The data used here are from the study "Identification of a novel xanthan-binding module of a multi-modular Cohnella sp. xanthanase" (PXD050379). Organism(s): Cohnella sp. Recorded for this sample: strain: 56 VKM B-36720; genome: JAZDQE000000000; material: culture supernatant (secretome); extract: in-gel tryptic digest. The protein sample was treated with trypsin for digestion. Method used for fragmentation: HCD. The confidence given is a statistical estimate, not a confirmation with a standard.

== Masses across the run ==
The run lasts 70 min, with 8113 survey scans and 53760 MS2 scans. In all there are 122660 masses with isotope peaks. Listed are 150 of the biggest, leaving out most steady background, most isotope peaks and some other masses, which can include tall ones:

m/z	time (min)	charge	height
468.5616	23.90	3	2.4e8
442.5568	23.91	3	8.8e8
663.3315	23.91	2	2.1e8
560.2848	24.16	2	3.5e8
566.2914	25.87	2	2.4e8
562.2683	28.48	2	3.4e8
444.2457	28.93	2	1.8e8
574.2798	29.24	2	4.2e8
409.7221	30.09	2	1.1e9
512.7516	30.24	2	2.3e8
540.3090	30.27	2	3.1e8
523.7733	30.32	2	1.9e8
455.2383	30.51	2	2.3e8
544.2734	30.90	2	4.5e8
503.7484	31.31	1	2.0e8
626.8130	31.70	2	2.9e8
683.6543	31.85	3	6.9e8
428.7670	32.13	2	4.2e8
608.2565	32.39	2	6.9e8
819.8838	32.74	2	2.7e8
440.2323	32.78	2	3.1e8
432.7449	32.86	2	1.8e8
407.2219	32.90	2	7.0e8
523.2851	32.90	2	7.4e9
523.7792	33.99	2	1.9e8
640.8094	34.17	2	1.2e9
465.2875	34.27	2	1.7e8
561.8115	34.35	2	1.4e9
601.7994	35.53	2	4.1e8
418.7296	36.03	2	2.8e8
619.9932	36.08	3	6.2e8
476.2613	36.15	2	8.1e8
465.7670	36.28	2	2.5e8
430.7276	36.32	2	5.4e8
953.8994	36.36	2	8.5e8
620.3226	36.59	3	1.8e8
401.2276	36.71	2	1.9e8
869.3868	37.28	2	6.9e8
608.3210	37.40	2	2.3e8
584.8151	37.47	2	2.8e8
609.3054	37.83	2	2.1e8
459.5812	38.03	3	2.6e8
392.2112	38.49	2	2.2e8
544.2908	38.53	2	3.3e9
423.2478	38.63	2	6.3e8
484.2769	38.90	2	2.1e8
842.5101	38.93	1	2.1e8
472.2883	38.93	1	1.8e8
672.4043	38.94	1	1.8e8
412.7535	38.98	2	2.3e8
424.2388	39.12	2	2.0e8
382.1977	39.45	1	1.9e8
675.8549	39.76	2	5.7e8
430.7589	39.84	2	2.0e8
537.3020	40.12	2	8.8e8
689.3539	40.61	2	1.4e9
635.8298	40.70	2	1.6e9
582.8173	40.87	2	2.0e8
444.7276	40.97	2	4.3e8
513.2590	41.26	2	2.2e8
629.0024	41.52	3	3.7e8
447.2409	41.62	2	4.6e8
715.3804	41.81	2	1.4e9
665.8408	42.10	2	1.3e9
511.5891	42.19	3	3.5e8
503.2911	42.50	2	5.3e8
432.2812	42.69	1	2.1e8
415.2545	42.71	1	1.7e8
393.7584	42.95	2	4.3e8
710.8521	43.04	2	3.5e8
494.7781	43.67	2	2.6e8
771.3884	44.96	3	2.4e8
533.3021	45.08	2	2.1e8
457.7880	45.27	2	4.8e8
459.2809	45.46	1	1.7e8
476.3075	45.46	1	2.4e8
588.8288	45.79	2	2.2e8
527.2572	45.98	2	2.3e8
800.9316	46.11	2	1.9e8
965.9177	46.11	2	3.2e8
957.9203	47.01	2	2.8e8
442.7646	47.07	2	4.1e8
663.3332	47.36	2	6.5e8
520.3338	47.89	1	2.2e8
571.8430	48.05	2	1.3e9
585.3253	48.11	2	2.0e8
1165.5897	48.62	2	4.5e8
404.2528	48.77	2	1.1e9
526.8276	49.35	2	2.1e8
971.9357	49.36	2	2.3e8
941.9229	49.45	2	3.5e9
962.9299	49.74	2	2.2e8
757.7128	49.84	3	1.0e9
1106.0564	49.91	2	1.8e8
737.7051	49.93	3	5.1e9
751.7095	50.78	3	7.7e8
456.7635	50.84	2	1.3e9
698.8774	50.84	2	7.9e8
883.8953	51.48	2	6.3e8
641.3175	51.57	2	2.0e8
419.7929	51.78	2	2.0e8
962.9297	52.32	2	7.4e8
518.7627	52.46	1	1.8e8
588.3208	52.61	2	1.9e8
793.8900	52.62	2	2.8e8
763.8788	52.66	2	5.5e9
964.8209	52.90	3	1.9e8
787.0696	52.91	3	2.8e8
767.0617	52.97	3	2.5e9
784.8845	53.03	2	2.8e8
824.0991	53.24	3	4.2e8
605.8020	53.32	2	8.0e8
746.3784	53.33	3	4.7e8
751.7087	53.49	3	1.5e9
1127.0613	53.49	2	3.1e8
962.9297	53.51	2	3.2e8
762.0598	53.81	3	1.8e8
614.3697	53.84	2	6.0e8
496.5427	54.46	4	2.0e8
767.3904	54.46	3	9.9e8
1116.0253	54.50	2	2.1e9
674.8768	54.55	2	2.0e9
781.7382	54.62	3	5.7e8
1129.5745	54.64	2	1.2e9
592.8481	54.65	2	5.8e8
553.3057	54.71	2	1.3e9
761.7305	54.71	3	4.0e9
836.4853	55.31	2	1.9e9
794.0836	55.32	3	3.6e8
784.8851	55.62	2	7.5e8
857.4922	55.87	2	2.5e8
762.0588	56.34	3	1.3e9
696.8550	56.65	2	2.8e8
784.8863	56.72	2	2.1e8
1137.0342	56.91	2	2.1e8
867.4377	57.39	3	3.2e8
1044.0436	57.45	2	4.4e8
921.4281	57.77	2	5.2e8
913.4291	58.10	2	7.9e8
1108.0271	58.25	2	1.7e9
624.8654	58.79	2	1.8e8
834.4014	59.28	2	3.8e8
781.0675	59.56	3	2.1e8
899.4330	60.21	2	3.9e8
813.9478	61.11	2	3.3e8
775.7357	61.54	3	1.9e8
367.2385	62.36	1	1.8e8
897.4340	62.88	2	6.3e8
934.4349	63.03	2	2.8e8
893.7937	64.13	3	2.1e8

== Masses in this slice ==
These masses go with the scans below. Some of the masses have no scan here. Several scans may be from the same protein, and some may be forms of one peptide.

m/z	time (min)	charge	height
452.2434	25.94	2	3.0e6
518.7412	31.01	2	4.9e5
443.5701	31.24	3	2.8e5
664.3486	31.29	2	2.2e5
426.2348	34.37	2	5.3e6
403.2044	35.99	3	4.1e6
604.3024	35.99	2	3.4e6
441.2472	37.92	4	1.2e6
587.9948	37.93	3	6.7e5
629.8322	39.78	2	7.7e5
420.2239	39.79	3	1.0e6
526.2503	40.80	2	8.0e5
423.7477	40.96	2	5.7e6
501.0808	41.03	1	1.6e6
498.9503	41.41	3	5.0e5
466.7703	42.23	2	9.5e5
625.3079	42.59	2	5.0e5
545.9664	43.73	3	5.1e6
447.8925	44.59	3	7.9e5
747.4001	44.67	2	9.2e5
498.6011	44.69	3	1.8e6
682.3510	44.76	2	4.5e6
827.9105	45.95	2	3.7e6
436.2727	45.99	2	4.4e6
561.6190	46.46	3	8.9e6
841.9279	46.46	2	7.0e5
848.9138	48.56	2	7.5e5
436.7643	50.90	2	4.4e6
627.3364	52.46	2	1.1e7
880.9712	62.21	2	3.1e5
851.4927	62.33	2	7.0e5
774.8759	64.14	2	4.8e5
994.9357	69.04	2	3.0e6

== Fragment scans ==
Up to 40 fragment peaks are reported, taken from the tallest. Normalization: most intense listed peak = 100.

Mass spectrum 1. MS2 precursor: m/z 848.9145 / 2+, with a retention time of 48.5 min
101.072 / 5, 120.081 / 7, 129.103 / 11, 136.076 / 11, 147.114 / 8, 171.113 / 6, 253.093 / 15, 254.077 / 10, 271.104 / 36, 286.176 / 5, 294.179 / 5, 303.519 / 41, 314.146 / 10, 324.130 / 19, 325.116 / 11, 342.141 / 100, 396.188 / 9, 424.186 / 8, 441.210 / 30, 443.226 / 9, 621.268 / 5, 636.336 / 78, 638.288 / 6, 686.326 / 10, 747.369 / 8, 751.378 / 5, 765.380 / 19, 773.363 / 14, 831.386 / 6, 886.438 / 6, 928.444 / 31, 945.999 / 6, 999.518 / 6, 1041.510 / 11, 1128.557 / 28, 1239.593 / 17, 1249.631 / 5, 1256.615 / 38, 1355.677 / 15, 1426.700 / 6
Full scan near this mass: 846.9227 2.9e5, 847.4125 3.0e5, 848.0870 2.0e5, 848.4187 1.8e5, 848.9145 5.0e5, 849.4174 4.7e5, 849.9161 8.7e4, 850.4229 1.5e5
Proposed sequence: [+42.0106]-NNAVQSIYEPGSTFK, probability 65%
Ion assignments: 101.072: Q immonium, 120.081: F immonium, 129.103: y1-H2O, 136.076: Y immonium, 147.114: y1, 171.113: internal-AV, 253.093: b2-H2O, 254.077: b2-NH3, 271.104: b2, 294.179: y2, 314.146: a3, 324.130: b3-H2O, 325.116: b3-NH3, 342.141: b3, 424.186: b4-NH3, 441.210: b4, 636.336: y6, 638.288: b6-H2O, 747.369: y7-H2O, 751.378: b7-H2O, 765.380: y7, 928.444: y8, 1041.510: y9, 1128.557: y10, 1239.593: y11-NH3, 1256.615: y11, 1355.677: y12, 1426.700: y13

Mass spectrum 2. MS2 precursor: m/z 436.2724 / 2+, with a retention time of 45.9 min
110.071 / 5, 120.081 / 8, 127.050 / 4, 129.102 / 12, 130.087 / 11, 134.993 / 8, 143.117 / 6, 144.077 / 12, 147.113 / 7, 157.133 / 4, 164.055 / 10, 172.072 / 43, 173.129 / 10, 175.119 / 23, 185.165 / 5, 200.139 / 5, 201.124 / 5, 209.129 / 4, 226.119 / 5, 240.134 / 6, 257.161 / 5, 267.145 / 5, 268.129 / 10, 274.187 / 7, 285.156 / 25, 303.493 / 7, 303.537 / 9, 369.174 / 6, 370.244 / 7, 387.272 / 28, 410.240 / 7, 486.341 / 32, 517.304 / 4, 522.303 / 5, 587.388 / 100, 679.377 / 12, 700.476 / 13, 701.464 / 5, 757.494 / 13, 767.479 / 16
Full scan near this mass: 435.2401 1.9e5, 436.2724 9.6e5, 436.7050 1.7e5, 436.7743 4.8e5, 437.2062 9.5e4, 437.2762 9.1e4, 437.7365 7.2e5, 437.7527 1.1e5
Proposed sequence: NGLTVLVR, probability 99%
Ion assignments: 144.077: a2, 172.072: b2, 173.129: internal-TV-CO, 175.119: y1, 201.124: internal-TV, 257.161: a3, 267.145: b3-H2O, 268.129: b3-NH3, 274.187: y2, 285.156: b3, 369.174: b4-NH3, 370.244: y3-NH3, 387.272: y3, 486.341: y4, 587.388: y5, 700.476: y6, 757.494: y7

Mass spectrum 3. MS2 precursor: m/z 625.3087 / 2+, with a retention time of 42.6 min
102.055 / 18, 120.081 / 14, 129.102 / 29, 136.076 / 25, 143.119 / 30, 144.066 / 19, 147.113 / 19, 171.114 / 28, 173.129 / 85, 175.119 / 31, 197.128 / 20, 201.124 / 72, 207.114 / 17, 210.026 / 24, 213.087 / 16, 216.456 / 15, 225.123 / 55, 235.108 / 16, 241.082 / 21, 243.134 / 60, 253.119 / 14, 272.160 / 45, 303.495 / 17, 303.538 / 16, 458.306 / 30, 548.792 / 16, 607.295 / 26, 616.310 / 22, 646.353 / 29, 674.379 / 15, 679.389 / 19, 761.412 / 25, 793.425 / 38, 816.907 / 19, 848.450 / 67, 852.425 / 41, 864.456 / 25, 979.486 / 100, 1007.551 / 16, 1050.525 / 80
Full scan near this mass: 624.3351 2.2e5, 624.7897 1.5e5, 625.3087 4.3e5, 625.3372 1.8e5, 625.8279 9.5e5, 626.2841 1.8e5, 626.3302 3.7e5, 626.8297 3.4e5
Proposed sequence: [+42.0106]-EVDAFEDVKR, probability 35%
Ion assignments: 102.055: E immonium, 120.081: F immonium, 144.066: a1, 175.119: y1, 243.134: a2, 253.119: b2-H2O, 646.353: y5, 793.425: y6, 864.456: y7, 979.486: y8

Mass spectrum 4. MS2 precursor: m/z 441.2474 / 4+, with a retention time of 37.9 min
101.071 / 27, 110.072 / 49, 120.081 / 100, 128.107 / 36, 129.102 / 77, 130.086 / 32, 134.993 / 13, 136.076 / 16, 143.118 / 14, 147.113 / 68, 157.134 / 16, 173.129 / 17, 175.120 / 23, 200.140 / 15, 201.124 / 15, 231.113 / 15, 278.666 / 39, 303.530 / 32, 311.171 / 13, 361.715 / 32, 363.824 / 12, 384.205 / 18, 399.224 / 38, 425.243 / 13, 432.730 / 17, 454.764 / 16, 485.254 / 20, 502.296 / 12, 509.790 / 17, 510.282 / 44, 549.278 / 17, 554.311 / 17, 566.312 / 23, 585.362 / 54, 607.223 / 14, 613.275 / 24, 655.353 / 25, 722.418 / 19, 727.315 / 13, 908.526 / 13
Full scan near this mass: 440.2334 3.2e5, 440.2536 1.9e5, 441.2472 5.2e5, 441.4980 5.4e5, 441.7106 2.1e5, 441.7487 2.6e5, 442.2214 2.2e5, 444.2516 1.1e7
Proposed sequence: FVHTVAAQSVHPEVLK, probability 90%
Ion assignments: 101.071: Q immonium, 110.072: H immonium, 120.081: F immonium, 129.102: y1-H2O, 130.086: y1-NH3, 147.113: y1, 173.129: internal-TV-CO, 201.124: internal-TV, 361.715: y6^2+, 384.205: b3, 454.764: y8^2+, 485.254: b4, 509.790: y9-H2O^2+, 510.282: y9-NH3^2+, 554.311: y10^2+, 566.312: b5-H2O, 585.362: y5, 655.353: b6, 722.418: y6, 908.526: y8

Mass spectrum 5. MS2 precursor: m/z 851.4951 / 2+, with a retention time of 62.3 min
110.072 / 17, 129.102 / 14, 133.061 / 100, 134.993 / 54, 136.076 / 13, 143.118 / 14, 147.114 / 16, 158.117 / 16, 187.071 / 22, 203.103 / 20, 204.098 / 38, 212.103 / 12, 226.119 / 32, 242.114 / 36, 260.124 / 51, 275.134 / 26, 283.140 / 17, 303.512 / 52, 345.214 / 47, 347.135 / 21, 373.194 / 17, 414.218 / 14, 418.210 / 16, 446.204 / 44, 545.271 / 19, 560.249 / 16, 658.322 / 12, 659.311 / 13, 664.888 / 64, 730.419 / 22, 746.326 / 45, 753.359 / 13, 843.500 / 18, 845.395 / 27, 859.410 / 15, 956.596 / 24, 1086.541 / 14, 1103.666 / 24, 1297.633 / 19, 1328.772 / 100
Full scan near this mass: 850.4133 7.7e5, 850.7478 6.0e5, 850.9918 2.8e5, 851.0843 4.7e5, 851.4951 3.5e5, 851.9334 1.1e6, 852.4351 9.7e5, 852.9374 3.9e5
Proposed sequence: TTGIPQFLINGGLLTR selected as M+1, probability 90%
Ion assignments: 203.103: b2, 242.114: b3-H2O, 260.124: b3, 664.888: y12^2+, 730.419: y7, 843.500: y8, 956.596: y9, 1103.666: y10, 1328.772: y12

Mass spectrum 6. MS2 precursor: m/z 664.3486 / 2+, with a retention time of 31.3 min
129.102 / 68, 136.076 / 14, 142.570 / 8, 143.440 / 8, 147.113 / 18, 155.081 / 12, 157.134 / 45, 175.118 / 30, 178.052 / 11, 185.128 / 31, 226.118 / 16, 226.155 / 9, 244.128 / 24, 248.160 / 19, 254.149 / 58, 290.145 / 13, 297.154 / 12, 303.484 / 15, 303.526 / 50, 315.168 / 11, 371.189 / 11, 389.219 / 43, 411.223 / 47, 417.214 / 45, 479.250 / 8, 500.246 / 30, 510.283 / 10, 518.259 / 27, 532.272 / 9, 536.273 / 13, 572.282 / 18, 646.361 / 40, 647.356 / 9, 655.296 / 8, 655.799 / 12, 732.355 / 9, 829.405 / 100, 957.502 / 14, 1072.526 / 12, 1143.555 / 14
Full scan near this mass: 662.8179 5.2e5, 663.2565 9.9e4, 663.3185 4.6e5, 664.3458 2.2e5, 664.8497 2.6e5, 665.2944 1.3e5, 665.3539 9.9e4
Proposed sequence: AIADKPAEIEDR, probability 99%
Ion assignments: 157.134: a2, 175.118: y1, 185.128: b2, 290.145: y2, 315.168: internal-ADK, 371.189: b4, 411.223: internal-PAEI, 479.250: y8^2+, 532.272: y4, 572.282: y10^2+, 655.296: internal-PAEIED, 732.355: y6, 829.405: y7, 957.502: y8, 1072.526: y9, 1143.555: y10

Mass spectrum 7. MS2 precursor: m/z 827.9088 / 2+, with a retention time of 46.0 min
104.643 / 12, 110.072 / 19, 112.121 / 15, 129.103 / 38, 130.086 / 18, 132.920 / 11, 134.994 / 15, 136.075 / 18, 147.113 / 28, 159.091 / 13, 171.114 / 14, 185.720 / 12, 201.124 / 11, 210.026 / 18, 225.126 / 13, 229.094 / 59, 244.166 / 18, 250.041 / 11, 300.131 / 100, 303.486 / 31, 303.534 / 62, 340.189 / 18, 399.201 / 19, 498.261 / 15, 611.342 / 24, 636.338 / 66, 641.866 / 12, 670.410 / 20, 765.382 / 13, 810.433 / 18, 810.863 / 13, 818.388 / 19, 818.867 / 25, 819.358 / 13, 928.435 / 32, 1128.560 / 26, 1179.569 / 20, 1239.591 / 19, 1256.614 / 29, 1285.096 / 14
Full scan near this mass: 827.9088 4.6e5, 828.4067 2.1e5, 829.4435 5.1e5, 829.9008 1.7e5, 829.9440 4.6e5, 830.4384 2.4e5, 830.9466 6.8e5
Proposed sequence: NNAVQSIYEPGSTFK, probability 99%
Ion assignments: 129.103: y1-H2O, 130.086: y1-NH3, 136.075: Y immonium, 147.113: y1, 171.114: internal-AV, 201.124: internal-SI, 229.094: b2, 300.131: b3, 399.201: b4, 636.338: y6, 765.382: y7, 928.435: y8, 1128.560: y10, 1239.591: y11-NH3, 1256.614: y11

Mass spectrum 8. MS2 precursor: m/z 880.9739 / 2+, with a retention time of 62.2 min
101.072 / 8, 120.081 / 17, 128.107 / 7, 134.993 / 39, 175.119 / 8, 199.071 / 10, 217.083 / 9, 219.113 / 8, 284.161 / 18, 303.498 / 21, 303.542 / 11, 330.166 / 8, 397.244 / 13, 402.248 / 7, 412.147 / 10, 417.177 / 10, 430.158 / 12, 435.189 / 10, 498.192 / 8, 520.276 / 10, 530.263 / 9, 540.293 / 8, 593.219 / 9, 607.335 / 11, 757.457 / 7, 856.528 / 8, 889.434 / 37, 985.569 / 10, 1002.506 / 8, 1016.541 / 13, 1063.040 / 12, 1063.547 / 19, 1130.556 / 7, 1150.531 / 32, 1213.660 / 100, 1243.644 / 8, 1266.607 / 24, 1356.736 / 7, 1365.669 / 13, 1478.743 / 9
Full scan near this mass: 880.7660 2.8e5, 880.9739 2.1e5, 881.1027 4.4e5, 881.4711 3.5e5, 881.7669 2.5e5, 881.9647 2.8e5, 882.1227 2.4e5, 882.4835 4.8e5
Proposed sequence: FASELPMEVIEIGAVR, probability 90%
Ion assignments: 120.081: F immonium, 175.119: y1, 219.113: b2, 330.166: internal-SEL, 402.248: y4, 417.177: b4-H2O, 435.189: b4, 530.263: b5-H2O, 607.335: y11^2+, 757.457: y7, 856.528: y8, 985.569: y9, 1213.660: y11

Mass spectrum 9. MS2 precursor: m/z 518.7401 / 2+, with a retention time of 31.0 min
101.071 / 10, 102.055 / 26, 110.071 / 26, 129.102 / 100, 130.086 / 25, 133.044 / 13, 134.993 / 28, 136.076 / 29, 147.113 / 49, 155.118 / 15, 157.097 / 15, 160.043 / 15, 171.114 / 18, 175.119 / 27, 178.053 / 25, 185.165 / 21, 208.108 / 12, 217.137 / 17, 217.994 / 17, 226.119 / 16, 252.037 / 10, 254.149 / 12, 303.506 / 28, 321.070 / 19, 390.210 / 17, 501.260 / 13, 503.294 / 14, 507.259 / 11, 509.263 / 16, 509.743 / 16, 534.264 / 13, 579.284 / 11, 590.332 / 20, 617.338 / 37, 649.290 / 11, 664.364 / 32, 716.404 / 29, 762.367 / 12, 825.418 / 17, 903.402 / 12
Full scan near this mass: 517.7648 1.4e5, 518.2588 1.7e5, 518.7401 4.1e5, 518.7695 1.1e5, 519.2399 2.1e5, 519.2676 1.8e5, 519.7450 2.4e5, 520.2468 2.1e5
Proposed sequence: C[+57.0215]C[+57.0215]VNIAGSR, probability 90%
Ion assignments: 133.044: a1, 175.119: y1, 321.070: b2, 390.210: y4, 503.294: y5, 617.338: y6, 716.404: y7

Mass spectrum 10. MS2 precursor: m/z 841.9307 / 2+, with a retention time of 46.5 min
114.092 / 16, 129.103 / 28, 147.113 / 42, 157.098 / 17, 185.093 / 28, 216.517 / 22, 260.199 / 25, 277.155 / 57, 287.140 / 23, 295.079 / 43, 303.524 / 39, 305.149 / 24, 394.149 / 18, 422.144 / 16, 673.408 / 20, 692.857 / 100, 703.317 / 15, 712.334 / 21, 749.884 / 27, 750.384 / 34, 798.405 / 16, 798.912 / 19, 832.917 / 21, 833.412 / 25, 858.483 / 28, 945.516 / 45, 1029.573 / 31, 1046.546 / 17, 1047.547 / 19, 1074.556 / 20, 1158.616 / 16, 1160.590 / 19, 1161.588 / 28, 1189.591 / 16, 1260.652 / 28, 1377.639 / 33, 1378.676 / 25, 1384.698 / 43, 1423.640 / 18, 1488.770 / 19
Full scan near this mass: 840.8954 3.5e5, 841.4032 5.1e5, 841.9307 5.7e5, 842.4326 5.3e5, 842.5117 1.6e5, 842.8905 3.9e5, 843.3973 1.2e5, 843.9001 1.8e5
Proposed sequence: SPNPEEHEAFTLAIK, probability 90%
Ion assignments: 129.103: y1-H2O, 147.113: y1, 157.098: a2, 185.093: b2, 260.199: y2, 692.857: y12^2+, 703.317: b13-H2O^2+, 712.334: b13^2+, 749.884: y13^2+, 750.384: y13^2+ M+1, 798.405: y14^2+, 798.912: y14^2+ M+1, 832.917: precursor-H2O^2+, 833.412: precursor-NH3^2+, 1029.573: y9, 1158.616: y10, 1384.698: y12, 1423.640: b13

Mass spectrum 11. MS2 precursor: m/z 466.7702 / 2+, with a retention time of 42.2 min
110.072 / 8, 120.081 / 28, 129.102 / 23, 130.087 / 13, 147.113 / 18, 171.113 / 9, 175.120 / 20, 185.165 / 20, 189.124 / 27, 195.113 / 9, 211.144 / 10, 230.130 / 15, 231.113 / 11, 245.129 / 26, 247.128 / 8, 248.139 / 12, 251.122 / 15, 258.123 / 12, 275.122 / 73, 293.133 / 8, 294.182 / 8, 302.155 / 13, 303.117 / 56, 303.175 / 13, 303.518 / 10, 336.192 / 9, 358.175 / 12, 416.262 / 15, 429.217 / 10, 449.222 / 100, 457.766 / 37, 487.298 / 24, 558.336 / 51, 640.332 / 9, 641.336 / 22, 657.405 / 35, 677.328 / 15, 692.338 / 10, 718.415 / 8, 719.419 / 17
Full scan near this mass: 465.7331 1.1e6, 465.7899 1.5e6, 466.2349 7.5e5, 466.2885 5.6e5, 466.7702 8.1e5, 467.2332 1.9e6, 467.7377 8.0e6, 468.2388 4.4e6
Proposed sequence: QFVAALGAR, probability 99%
Ion assignments: 120.081: F immonium, 175.120: y1, 248.139: a2, 258.123: b2-H2O, 303.175: y3, 358.175: b3-NH3, 416.262: y4, 429.217: b4-NH3, 457.766: precursor-H2O^2+, 487.298: y5, 558.336: y6, 657.405: y7

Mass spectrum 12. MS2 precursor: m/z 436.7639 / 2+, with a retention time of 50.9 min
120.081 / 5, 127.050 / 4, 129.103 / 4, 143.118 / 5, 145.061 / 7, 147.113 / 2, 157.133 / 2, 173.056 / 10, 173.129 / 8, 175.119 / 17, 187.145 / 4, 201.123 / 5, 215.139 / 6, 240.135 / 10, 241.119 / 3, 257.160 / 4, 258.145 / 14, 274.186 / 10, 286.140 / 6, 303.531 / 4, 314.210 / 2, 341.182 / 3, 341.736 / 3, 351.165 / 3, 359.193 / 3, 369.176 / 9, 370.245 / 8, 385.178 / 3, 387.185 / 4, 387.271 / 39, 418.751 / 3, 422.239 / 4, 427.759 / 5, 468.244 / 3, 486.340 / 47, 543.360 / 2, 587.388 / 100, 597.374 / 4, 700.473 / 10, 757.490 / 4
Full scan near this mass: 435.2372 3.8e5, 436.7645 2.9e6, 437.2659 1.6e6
Against scan 2, the neutral mass is about 0.98 Da heavier. Recurring here: that scan's y1, y2, y3, y4, y5, y6 and y7. Shifted by that mass: scan 2's b2 to 173.056, b3 to 286.140.
Proposed sequence: N[+0.9840]GLTVLVR, probability 99%
Ion assignments: 145.061: a2, 173.056: b2, 173.129: internal-TV-CO, 175.119: y1, 187.145: internal-LT-CO, 201.123: internal-TV, 215.139: internal-LT, 257.160: y2-NH3, 258.145: a3, 274.186: y2, 286.140: b3, 314.210: internal-LTV, 341.736: y6-H2O^2+, 359.193: a4, 369.176: b4-H2O, 370.245: y3-NH3, 387.185: b4, 387.271: y3, 427.759: precursor-H2O^2+, 468.244: b5-H2O, 486.340: y4, 587.388: y5, 700.473: y6, 757.490: y7

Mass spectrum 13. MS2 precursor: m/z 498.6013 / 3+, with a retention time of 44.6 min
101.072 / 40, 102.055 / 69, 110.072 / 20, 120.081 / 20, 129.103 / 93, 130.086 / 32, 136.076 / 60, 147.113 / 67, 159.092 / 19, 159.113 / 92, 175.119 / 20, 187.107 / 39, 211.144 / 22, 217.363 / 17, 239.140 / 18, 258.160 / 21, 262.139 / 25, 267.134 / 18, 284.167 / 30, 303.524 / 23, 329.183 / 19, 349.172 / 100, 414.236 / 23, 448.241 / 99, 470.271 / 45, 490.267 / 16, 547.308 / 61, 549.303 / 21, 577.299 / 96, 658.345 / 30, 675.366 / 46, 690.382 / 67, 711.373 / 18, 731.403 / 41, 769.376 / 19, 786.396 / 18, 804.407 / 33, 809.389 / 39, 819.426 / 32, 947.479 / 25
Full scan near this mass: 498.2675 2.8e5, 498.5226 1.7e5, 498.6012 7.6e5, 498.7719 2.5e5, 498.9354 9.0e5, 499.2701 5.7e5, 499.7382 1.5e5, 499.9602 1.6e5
Proposed sequence: KVGEYLEQVVSDK, probability 99%
Ion assignments: 101.072: Q immonium, 102.055: E immonium, 129.103: y1-H2O, 130.086: y1-NH3, 136.076: Y immonium, 147.113: y1, 159.113: internal-VS-CO, 187.107: internal-VS, 211.144: b2-NH3, 262.139: y2, 329.183: y6-H2O^2+, 349.172: y3, 414.236: b4, 448.241: y4, 547.308: y5, 549.303: a5, 577.299: b5, 658.345: y6-NH3, 675.366: y6, 690.382: b6, 786.396: y7-H2O, 804.407: y7, 819.426: b7, 947.479: b8

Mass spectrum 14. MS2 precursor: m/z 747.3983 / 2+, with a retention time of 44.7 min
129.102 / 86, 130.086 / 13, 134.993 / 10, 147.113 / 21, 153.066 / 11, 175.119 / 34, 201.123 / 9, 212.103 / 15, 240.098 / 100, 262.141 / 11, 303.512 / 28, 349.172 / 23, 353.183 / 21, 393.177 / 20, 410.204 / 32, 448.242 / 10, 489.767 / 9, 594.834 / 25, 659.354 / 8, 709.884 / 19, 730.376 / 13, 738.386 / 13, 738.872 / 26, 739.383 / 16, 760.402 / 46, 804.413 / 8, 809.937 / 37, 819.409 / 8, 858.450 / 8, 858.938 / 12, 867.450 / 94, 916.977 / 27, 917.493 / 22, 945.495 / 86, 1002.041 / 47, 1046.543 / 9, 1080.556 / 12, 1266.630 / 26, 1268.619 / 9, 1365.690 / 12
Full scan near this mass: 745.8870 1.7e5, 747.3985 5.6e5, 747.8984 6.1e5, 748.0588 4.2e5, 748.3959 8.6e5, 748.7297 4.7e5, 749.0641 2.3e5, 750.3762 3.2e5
Same neutral mass as scan 13, in a different charge state and at about the same time. Shared peaks include that scan's b7, y1, y2, y3, y4 and y7.
Proposed sequence: KVGEYLEQVVSDK, probability 99%
Ion assignments: 129.102: y1-H2O, 130.086: y1-NH3, 147.113: y1, 262.141: y2, 349.172: y3, 448.242: y4, 738.386: precursor-H2O^2+, 738.872: precursor-NH3^2+, 804.413: y7, 819.409: b7, 917.493: y8, 1046.543: b9, 1080.556: y9, 1266.630: y11, 1365.690: y12

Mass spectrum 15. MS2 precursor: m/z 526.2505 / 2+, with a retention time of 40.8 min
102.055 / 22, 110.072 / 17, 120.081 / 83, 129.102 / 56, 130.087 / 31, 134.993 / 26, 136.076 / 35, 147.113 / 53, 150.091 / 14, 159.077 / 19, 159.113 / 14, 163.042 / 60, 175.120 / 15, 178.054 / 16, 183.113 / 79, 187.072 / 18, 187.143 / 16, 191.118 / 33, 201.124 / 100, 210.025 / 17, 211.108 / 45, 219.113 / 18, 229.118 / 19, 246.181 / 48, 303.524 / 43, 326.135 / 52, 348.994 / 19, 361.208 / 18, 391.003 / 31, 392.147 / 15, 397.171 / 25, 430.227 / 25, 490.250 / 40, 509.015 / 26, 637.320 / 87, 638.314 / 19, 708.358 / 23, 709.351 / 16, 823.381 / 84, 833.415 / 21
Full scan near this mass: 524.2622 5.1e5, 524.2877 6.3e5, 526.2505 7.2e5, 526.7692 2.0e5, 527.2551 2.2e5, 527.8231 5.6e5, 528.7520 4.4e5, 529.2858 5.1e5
Proposed sequence: EVDAFEDVK, probability 99%
Ion assignments: 102.055: a1, 120.081: F immonium, 129.102: y1-H2O, 130.087: y1-NH3, 147.113: y1, 159.077: internal-DA-CO, 187.072: internal-DA, 191.118: internal-AF-CO, 201.124: a2, 211.108: b2-H2O, 219.113: internal-AF, 229.118: b2, 246.181: y2, 326.135: b3-H2O, 361.208: y3, 392.147: internal-FED, 397.171: b4-H2O, 490.250: y4, 637.320: y5, 708.358: y6, 823.381: y7

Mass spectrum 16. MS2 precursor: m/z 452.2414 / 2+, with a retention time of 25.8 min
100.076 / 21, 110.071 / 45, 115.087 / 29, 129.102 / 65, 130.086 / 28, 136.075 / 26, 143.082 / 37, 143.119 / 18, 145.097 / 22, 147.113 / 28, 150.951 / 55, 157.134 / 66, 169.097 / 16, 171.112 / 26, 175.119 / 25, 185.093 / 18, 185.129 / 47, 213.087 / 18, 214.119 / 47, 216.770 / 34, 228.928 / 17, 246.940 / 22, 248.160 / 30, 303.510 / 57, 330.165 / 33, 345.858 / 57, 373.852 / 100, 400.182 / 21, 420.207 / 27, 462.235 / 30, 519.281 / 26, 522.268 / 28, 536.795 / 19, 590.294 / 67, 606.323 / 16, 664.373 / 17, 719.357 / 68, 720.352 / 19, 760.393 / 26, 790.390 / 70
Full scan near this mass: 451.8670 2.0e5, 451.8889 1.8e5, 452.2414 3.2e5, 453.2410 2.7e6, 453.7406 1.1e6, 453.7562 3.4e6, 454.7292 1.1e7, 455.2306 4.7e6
Proposed sequence: IAEAVGDTK, probability 90%
Ion assignments: 129.102: y1-H2O, 130.086: y1-NH3, 147.113: y1, 157.134: a2, 185.129: b2, 248.160: y2, 420.207: y4, 519.281: y5, 719.357: y7, 790.390: y8

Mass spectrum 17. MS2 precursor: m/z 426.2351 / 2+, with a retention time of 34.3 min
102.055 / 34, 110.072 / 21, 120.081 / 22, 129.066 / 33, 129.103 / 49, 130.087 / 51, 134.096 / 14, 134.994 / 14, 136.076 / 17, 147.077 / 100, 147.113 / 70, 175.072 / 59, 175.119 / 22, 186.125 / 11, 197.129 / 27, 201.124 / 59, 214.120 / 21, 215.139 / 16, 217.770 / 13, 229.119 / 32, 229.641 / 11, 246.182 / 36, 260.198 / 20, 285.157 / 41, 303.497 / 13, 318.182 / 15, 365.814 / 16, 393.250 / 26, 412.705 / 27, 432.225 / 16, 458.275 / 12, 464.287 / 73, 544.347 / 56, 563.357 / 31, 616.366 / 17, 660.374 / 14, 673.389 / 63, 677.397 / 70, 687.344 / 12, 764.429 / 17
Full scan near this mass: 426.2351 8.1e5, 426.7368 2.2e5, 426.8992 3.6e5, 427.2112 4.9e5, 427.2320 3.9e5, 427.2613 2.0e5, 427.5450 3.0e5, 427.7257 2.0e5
Proposed sequence: SSNVAFVK, probability 99%
Ion assignments: 120.081: F immonium, 129.103: y1-H2O, 130.087: y1-NH3, 147.077: a2, 147.113: y1, 175.072: b2, 186.125: internal-NV-CO, 214.120: internal-NV, 246.182: y2, 285.157: internal-NVA, 318.182: internal-VAF, 393.250: y3, 432.225: internal-NVAF, 464.287: y4, 563.357: y5, 660.374: y6-NH3, 677.397: y6, 687.344: b7-H2O, 764.429: y7

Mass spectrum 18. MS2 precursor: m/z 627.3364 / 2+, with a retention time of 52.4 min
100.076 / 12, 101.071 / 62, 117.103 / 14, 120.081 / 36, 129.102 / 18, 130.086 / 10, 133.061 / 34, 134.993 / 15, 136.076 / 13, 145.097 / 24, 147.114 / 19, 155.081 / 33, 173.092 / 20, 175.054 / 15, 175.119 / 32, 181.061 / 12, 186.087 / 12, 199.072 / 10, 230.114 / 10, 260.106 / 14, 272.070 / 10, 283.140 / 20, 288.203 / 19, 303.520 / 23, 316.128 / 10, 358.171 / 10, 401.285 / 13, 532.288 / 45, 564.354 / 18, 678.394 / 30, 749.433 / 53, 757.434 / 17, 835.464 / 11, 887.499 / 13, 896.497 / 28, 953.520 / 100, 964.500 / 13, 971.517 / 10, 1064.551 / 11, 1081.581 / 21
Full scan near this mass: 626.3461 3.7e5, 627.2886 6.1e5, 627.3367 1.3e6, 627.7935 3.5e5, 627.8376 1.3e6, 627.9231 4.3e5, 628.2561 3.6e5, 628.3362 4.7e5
Proposed sequence: ATQGFANYLLR, probability 99%
Ion assignments: 101.071: Q immonium, 120.081: F immonium, 136.076: Y immonium, 145.097: a2, 155.081: b2-H2O, 173.092: b2, 175.119: y1, 186.087: internal-QG, 230.114: internal-TQ, 283.140: b3-H2O, 288.203: y2, 358.171: b4, 401.285: y3, 564.354: y4, 678.394: y5, 749.433: y6, 896.497: y7, 953.520: y8, 1064.551: y9-NH3, 1081.581: y9

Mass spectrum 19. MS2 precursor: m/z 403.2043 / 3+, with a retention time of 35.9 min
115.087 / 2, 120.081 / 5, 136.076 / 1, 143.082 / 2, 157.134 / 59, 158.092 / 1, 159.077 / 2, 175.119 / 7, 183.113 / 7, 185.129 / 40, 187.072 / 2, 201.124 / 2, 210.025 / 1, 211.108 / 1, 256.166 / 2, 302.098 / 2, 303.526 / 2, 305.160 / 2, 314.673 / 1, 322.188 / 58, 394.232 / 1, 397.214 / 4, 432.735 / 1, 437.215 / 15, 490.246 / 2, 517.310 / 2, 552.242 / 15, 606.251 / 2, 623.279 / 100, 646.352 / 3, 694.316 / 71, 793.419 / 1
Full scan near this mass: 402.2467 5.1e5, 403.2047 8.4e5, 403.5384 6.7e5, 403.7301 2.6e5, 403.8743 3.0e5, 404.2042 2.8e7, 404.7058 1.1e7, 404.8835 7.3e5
Against scan 15, the neutral mass is about 156.10 Da heavier. Moved by the same mass: scan 15's y3 to 517.310 (y4 here), y4 to 646.352 (y5 here), y5 to 793.419 (y6 here).
Proposed sequence: EVDAFEDVKR, probability 90%
Ion assignments: 120.081: F immonium, 158.092: y1-NH3, 175.119: y1, 201.124: a2, 211.108: b2-H2O, 314.673: y5-H2O^2+, 397.214: y6^2+, 432.735: y7^2+, 490.246: y8^2+, 517.310: y4, 646.352: y5, 793.419: y6

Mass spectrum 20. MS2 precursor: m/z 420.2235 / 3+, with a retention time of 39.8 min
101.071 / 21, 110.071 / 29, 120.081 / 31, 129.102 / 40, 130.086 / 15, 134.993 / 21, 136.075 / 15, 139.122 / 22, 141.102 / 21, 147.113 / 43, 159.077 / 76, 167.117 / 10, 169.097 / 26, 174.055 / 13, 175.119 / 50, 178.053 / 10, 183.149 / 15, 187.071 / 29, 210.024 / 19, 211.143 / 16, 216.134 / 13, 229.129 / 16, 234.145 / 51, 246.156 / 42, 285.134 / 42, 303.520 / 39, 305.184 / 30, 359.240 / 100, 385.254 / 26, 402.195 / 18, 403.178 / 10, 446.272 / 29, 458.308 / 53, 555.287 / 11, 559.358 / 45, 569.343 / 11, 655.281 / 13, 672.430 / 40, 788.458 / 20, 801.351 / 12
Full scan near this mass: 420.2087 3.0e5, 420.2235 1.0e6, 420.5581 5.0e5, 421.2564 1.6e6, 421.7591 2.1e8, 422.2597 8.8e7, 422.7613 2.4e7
Proposed sequence: DAFHTTQVLAR, probability 99%
Ion assignments: 101.071: Q immonium, 110.071: H immonium, 120.081: F immonium, 159.077: a2, 175.119: y1, 187.071: b2, 229.129: y2-NH3, 246.156: y2, 285.134: internal-FH, 359.240: y3, 458.308: y4, 569.343: y5-NH3, 655.281: b6-H2O, 788.458: y7, 801.351: b7

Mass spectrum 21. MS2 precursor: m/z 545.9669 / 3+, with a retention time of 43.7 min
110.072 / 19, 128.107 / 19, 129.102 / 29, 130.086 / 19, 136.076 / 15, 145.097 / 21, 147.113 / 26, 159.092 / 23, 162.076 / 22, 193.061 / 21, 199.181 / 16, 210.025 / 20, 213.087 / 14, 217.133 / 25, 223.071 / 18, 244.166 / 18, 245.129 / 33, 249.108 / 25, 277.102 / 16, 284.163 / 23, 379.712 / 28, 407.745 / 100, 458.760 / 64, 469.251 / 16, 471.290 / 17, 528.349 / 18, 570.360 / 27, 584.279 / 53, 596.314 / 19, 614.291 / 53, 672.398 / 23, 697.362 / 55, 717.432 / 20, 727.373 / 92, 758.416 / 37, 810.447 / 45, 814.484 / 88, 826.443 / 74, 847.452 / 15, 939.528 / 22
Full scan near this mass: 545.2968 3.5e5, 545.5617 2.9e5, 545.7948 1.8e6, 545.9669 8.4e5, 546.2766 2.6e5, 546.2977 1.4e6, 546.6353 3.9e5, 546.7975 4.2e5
Proposed sequence: NRVDELVLIDANHK, probability 99%
Ion assignments: 110.072: H immonium, 129.102: y1-H2O, 130.086: y1-NH3, 147.113: y1, 469.251: y4, 584.279: y5, 614.291: b5, 697.362: y6, 727.373: b6, 810.447: y7, 826.443: b7, 939.528: b8

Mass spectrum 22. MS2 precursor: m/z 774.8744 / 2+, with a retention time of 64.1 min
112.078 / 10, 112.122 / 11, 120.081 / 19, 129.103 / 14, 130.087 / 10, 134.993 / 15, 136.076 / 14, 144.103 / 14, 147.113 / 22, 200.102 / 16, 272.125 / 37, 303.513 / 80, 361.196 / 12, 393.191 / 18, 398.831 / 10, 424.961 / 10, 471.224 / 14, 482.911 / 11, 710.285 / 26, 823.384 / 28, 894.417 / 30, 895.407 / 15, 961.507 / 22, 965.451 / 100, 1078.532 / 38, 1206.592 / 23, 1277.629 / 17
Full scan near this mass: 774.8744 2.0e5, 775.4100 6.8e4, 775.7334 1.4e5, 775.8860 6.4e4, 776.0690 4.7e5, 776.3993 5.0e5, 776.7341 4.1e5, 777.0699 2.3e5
Proposed sequence: DGVAQIAAIMADW[+31.9898]R, probability 80%; alternatively DGVAQIAAIM[+31.9898]ADWR, probability 5%
These differ only in where the modification sits.
Ion assignments, taking the likeliest candidate: 200.102: internal-AQ, 272.125: b3, 393.191: y2, 471.224: b5, 710.285: y5, 823.384: y6, 894.417: y7, 965.451: y8, 1078.532: y9, 1206.592: y10, 1277.629: y11

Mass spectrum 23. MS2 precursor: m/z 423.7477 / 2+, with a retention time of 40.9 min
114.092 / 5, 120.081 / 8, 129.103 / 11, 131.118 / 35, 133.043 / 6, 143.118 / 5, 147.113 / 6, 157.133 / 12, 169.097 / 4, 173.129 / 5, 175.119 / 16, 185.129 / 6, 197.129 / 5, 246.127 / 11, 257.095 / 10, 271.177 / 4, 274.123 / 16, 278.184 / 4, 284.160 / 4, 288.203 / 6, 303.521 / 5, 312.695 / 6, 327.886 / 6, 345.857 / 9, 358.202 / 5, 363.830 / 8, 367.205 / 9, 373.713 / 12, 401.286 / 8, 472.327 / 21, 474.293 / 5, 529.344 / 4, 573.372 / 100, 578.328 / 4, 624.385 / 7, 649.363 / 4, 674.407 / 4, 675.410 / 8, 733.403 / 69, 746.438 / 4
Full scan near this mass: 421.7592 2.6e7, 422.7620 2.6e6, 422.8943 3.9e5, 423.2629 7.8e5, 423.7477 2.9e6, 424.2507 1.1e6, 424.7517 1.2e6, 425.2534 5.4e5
Proposed sequence: IC[+57.0215]TAILR, probability 99%
Ion assignments: 133.043: C(cam) immonium, 157.133: internal-AI-CO, 175.119: y1, 185.129: internal-AI, 246.127: a2, 271.177: y2-NH3, 274.123: b2, 278.184: y5-H2O^2+, 288.203: y2, 358.202: y6-H2O^2+, 367.205: y6^2+, 401.286: y3, 472.327: y4, 573.372: y5, 733.403: y6

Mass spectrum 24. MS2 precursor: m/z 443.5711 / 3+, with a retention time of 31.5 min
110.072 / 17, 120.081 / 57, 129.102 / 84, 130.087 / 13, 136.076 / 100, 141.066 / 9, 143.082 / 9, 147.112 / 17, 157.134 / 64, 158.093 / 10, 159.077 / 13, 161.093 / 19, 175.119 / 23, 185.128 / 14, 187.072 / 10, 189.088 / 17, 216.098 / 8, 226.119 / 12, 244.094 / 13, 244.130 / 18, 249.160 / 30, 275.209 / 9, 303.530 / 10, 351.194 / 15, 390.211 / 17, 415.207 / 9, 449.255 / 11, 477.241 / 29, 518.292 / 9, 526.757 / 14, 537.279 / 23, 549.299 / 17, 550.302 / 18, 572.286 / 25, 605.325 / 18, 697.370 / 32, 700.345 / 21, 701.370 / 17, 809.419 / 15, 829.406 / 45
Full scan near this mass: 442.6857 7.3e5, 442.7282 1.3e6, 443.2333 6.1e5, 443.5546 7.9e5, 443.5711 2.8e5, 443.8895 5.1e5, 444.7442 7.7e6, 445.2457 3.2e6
Proposed sequence: AIADKPAEIEDR selected as M+1, probability 45%
Ion assignments: 157.134: a2, 158.093: y1-NH3, 175.119: y1, 185.128: b2, 415.207: y7^2+, 572.286: y10^2+, 829.406: y7

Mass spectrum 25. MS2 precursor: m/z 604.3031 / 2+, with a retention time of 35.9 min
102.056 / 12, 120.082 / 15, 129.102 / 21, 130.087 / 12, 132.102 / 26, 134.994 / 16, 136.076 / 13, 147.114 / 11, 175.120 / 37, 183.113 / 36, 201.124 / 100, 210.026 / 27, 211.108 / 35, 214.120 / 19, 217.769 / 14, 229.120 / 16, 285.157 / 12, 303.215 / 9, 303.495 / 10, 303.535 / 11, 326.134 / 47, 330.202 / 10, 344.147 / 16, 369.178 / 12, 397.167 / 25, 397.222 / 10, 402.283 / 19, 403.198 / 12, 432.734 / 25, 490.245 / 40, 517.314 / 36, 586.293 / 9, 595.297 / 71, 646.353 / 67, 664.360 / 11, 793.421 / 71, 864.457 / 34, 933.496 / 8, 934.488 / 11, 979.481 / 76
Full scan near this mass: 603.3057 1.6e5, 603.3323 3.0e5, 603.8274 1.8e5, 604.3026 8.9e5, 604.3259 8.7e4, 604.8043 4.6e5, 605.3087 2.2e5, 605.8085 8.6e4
The same neutral mass as scan 19, in a different charge state and at about the same time. The peaks in common include that scan's y1, y4, y5, y6, y7^2+ and y8^2+.
Proposed sequence: EVDAFEDVKR, probability 99%
Ion assignments: 102.056: a1, 120.082: F immonium, 175.120: y1, 201.124: a2, 211.108: b2-H2O, 229.120: b2, 303.215: y2, 326.134: b3-H2O, 344.147: b3, 402.283: y3, 432.734: y7^2+, 490.245: y8^2+, 517.314: y4, 595.297: precursor-H2O^2+, 646.353: y5, 793.421: y6, 864.457: y7, 979.481: y8

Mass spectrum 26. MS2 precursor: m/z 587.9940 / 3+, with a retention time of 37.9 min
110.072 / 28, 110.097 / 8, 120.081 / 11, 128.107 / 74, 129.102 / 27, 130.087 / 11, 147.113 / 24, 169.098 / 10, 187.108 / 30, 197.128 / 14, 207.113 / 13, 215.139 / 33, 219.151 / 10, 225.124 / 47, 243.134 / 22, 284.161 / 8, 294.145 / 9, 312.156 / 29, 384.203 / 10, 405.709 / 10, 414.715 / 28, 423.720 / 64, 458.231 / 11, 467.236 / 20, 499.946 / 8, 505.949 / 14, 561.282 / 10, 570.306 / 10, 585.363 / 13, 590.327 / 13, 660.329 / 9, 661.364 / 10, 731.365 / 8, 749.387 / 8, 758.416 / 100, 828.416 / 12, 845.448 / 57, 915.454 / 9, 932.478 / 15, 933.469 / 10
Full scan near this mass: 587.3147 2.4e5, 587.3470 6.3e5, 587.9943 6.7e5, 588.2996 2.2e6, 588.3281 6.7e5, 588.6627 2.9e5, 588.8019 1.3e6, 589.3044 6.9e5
Same neutral mass as scan 4, in a different charge state and at about the same time. Recurring here: scan 4's b3, y1 and y5.
Proposed sequence: FVHTVAAQSVHPEVLK, probability 90%
Ion assignments: 110.072: H immonium, 120.081: F immonium, 129.102: y1-H2O, 130.087: y1-NH3, 147.113: y1, 219.151: a2, 384.203: b3, 467.236: b4-H2O, 505.949: y14^3+, 585.363: y5, 758.416: y14^2+

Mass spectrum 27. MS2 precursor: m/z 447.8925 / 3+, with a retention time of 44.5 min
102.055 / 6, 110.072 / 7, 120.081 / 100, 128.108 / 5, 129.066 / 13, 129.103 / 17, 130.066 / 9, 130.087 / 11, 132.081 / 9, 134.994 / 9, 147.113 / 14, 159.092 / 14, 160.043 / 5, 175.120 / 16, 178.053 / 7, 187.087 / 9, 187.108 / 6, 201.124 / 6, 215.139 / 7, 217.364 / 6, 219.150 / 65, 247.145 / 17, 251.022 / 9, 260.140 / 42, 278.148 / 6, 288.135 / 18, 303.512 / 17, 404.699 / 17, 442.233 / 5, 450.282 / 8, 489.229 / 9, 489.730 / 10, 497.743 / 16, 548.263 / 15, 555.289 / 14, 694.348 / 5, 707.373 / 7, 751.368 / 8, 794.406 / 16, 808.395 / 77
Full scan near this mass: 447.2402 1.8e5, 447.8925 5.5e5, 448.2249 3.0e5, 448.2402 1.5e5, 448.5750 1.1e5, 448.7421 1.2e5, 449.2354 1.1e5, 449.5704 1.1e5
Proposed sequence: FVTWGGEDFKR, probability 99%
Ion assignments: 102.055: E immonium, 120.081: F immonium, 159.092: W immonium, 175.120: y1, 201.124: internal-VT, 219.150: a2, 247.145: b2, 260.140: internal-TW-CO, 288.135: internal-TW, 404.699: y7^2+, 450.282: y3, 489.229: y8-NH3^2+, 489.730: y8-NH3^2+ M+1, 497.743: y8^2+, 548.263: y9^2+, 694.348: y5, 751.368: y6, 808.395: y7

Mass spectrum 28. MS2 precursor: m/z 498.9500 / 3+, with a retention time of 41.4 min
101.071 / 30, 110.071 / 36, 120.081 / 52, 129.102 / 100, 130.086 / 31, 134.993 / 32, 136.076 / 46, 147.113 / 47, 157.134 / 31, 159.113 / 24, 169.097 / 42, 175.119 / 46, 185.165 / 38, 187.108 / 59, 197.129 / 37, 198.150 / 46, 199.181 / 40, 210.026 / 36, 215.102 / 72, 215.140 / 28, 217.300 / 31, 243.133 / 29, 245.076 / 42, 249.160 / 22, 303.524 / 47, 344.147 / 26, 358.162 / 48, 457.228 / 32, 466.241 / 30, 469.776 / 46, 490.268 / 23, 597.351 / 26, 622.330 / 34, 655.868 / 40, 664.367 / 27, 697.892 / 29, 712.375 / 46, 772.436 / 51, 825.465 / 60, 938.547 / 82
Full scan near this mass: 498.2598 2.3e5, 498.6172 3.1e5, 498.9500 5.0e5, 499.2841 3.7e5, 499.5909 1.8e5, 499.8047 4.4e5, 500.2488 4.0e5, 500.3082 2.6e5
Proposed sequence: VDELVLIDANHKK selected as M+1, probability 99%
Ion assignments: 110.071: H immonium, 129.102: y1-H2O, 130.086: y1-NH3, 147.113: y1, 187.108: a2, 215.102: b2, 344.147: b3, 358.162: internal-DEL, 457.228: b4, 469.776: y8^2+, 597.351: y5, 697.892: y12^2+, 712.375: y6, 825.465: y7, 938.547: y8

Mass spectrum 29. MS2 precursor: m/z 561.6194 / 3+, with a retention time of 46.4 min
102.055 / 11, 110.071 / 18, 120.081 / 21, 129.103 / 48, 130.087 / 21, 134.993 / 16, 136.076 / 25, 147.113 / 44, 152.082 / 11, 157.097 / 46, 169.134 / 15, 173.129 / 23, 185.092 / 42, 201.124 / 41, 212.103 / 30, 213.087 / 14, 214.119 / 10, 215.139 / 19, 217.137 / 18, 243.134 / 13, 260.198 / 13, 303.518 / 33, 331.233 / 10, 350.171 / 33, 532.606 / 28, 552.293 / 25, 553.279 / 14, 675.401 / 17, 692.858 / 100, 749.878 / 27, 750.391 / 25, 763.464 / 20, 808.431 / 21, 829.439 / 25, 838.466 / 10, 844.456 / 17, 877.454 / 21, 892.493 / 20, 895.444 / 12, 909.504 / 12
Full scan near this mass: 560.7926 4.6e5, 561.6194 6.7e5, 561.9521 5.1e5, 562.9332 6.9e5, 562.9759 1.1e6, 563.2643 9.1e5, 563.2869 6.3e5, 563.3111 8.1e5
Same neutral mass as scan 10, at another charge and at about the same time. The peaks in common include that scan's b2, y1, y2, y12^2+ and y13^2+.
Proposed sequence: SPNPEEHEAFTLAIK, probability 90%
Ion assignments: 102.055: E immonium, 110.071: H immonium, 120.081: F immonium, 129.103: y1-H2O, 130.087: y1-NH3, 147.113: y1, 157.097: a2, 185.092: b2, 260.198: y2, 331.233: y3, 532.606: y14^3+, 675.401: y6-NH3, 692.858: y12^2+, 749.878: y13^2+, 763.464: y7

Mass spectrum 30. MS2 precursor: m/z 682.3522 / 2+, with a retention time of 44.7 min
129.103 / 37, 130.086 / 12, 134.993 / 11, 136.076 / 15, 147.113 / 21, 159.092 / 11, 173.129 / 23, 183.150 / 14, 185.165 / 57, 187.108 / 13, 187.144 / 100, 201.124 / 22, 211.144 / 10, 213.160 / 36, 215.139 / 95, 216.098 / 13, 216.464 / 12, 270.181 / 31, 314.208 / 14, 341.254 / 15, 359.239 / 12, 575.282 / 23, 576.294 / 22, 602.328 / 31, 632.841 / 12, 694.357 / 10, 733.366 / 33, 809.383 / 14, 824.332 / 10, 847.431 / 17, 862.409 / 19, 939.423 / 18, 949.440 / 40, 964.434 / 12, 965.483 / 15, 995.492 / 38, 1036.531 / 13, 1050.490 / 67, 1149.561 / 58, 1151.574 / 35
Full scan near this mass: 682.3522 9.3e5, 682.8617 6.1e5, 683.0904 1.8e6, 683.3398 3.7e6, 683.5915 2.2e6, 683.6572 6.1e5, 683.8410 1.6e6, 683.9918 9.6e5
Proposed sequence: TIVTSEMGADIAR, probability 99%
Ion assignments: 173.129: internal-VT-CO, 185.165: internal-IV-CO, 187.144: a2, 201.124: internal-VT, 213.160: internal-IV, 215.139: b2, 314.208: b3, 359.239: y3, 575.282: y11^2+, 602.328: y6, 733.366: y7, 862.409: y8, 949.440: y9, 1050.490: y10, 1149.561: y11

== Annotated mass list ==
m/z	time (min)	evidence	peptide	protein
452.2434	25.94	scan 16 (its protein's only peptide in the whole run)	IAEAVGDTK	Uncharacterized protein (A0ABT6TCB2) (rests on one peptide)
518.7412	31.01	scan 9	C[+57.0215]C[+57.0215]VNIAGSR	Sugar phosphate isomerase/epimerase family protein (A0ABT6THD0)
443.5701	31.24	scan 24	AIADKPAEIEDR selected as M+1 (only a guess)	Phosphoglucomutase (A0ABT6TUQ0), if the peptide is right
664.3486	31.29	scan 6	AIADKPAEIEDR	Phosphoglucomutase (A0ABT6TUQ0)
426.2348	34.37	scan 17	SSNVAFVK	Penicillin-binding transpeptidase domain-containing protein (A0ABT6TIL3)
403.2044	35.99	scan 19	EVDAFEDVKR	Phosphoglucomutase (A0ABT6TUQ0)
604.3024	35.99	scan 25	EVDAFEDVKR	Phosphoglucomutase (A0ABT6TUQ0)
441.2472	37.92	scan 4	FVHTVAAQSVHPEVLK	Phosphoglucomutase (A0ABT6TUQ0)
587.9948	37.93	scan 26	FVHTVAAQSVHPEVLK	Phosphoglucomutase (A0ABT6TUQ0)
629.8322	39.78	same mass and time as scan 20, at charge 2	DAFHTTQVLAR	DUF4832 domain-containing protein (A0ABT6TB87)
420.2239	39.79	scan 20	DAFHTTQVLAR	DUF4832 domain-containing protein (A0ABT6TB87)
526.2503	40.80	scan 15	EVDAFEDVK	Phosphoglucomutase (A0ABT6TUQ0)
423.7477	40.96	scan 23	IC[+57.0215]TAILR	ldh
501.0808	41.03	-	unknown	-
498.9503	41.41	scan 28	VDELVLIDANHKK selected as M+1	ldh
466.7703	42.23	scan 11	QFVAALGAR	DUF4832 domain-containing protein (A0ABT6TB87)
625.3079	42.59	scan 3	[+42.0106]-EVDAFEDVKR (only a guess)	Phosphoglucomutase (A0ABT6TUQ0), if the peptide is right
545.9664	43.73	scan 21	NRVDELVLIDANHK	ldh
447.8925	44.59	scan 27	FVTWGGEDFKR	3'-5' exonuclease (A0ABT6TQS9)
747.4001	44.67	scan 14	KVGEYLEQVVSDK	Penicillin-binding transpeptidase domain-containing protein (A0ABT6TIL3)
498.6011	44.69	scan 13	KVGEYLEQVVSDK	Penicillin-binding transpeptidase domain-containing protein (A0ABT6TIL3)
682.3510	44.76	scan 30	TIVTSEMGADIAR	Phosphoglucomutase (A0ABT6TUQ0)
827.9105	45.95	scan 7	NNAVQSIYEPGSTFK	Penicillin-binding transpeptidase domain-containing protein (A0ABT6TIL3)
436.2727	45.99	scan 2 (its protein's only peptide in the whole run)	NGLTVLVR	Uncharacterized protein (A0ABT6TWW5) (rests on one peptide)
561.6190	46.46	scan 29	SPNPEEHEAFTLAIK	Phosphoglucomutase (A0ABT6TUQ0)
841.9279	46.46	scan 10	SPNPEEHEAFTLAIK	Phosphoglucomutase (A0ABT6TUQ0)
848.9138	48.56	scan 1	[+42.0106]-NNAVQSIYEPGSTFK (uncertain)	Penicillin-binding transpeptidase domain-containing protein (A0ABT6TIL3), if the peptide is right
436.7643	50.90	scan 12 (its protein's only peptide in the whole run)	N[+0.9840]GLTVLVR	Uncharacterized protein (A0ABT6TWW5) (rests on one peptide)
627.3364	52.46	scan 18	ATQGFANYLLR	Phosphoglucomutase (A0ABT6TUQ0)
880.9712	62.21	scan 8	FASELPMEVIEIGAVR	3'-5' exonuclease (A0ABT6TQS9)
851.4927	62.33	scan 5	TTGIPQFLINGGLLTR selected as M+1	DUF4832 domain-containing protein (A0ABT6TB87)
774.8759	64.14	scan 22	DGVAQIAAIMADW[+31.9898]R (site uncertain)	Phosphoglucomutase (A0ABT6TUQ0)
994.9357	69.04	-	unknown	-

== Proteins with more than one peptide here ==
- Scans 4, 6, 10, 15, 18, 19, 22, 25, 26, 29 and 30: 8 peptides of Phosphoglucomutase (KB449_35455, A0ABT6TUQ0, Cohnella hashimotonis). These scans cover residues 28-39, 70-80, 178-187, 210-225, 277-291, 357-369 and 469-482 of its 567 residues. Scans 3 and 24 may belong here too.
- Scans 5, 11 and 20: 3 peptides of DUF4832 domain-containing protein (KB449_01375, A0ABT6TB87, Cohnella hashimotonis). These scans cover residues 130-145, 175-183 and 232-242 of its 821 residues.
- Scans 7, 13, 14 and 17: 3 peptides of Penicillin-binding transpeptidase domain-containing protein (KB449_16430, A0ABT6TIL3, Cohnella hashimotonis). These scans cover residues 307-321, 373-380 and 489-501 of its 768 residues. Scan 1 may belong here too.
- Scans 8 and 27: 2 peptides of 3'-5' exonuclease (KB449_28450, A0ABT6TQS9, Cohnella hashimotonis). These scans cover residues 15-30 and 93-103 of its 288 residues.
- Scans 21, 23 and 28: 3 peptides of L-lactate dehydrogenase (ldh, A0ABT6TG37, Cohnella hashimotonis). These scans cover residues 26-40 and 232-238 of its 304 residues.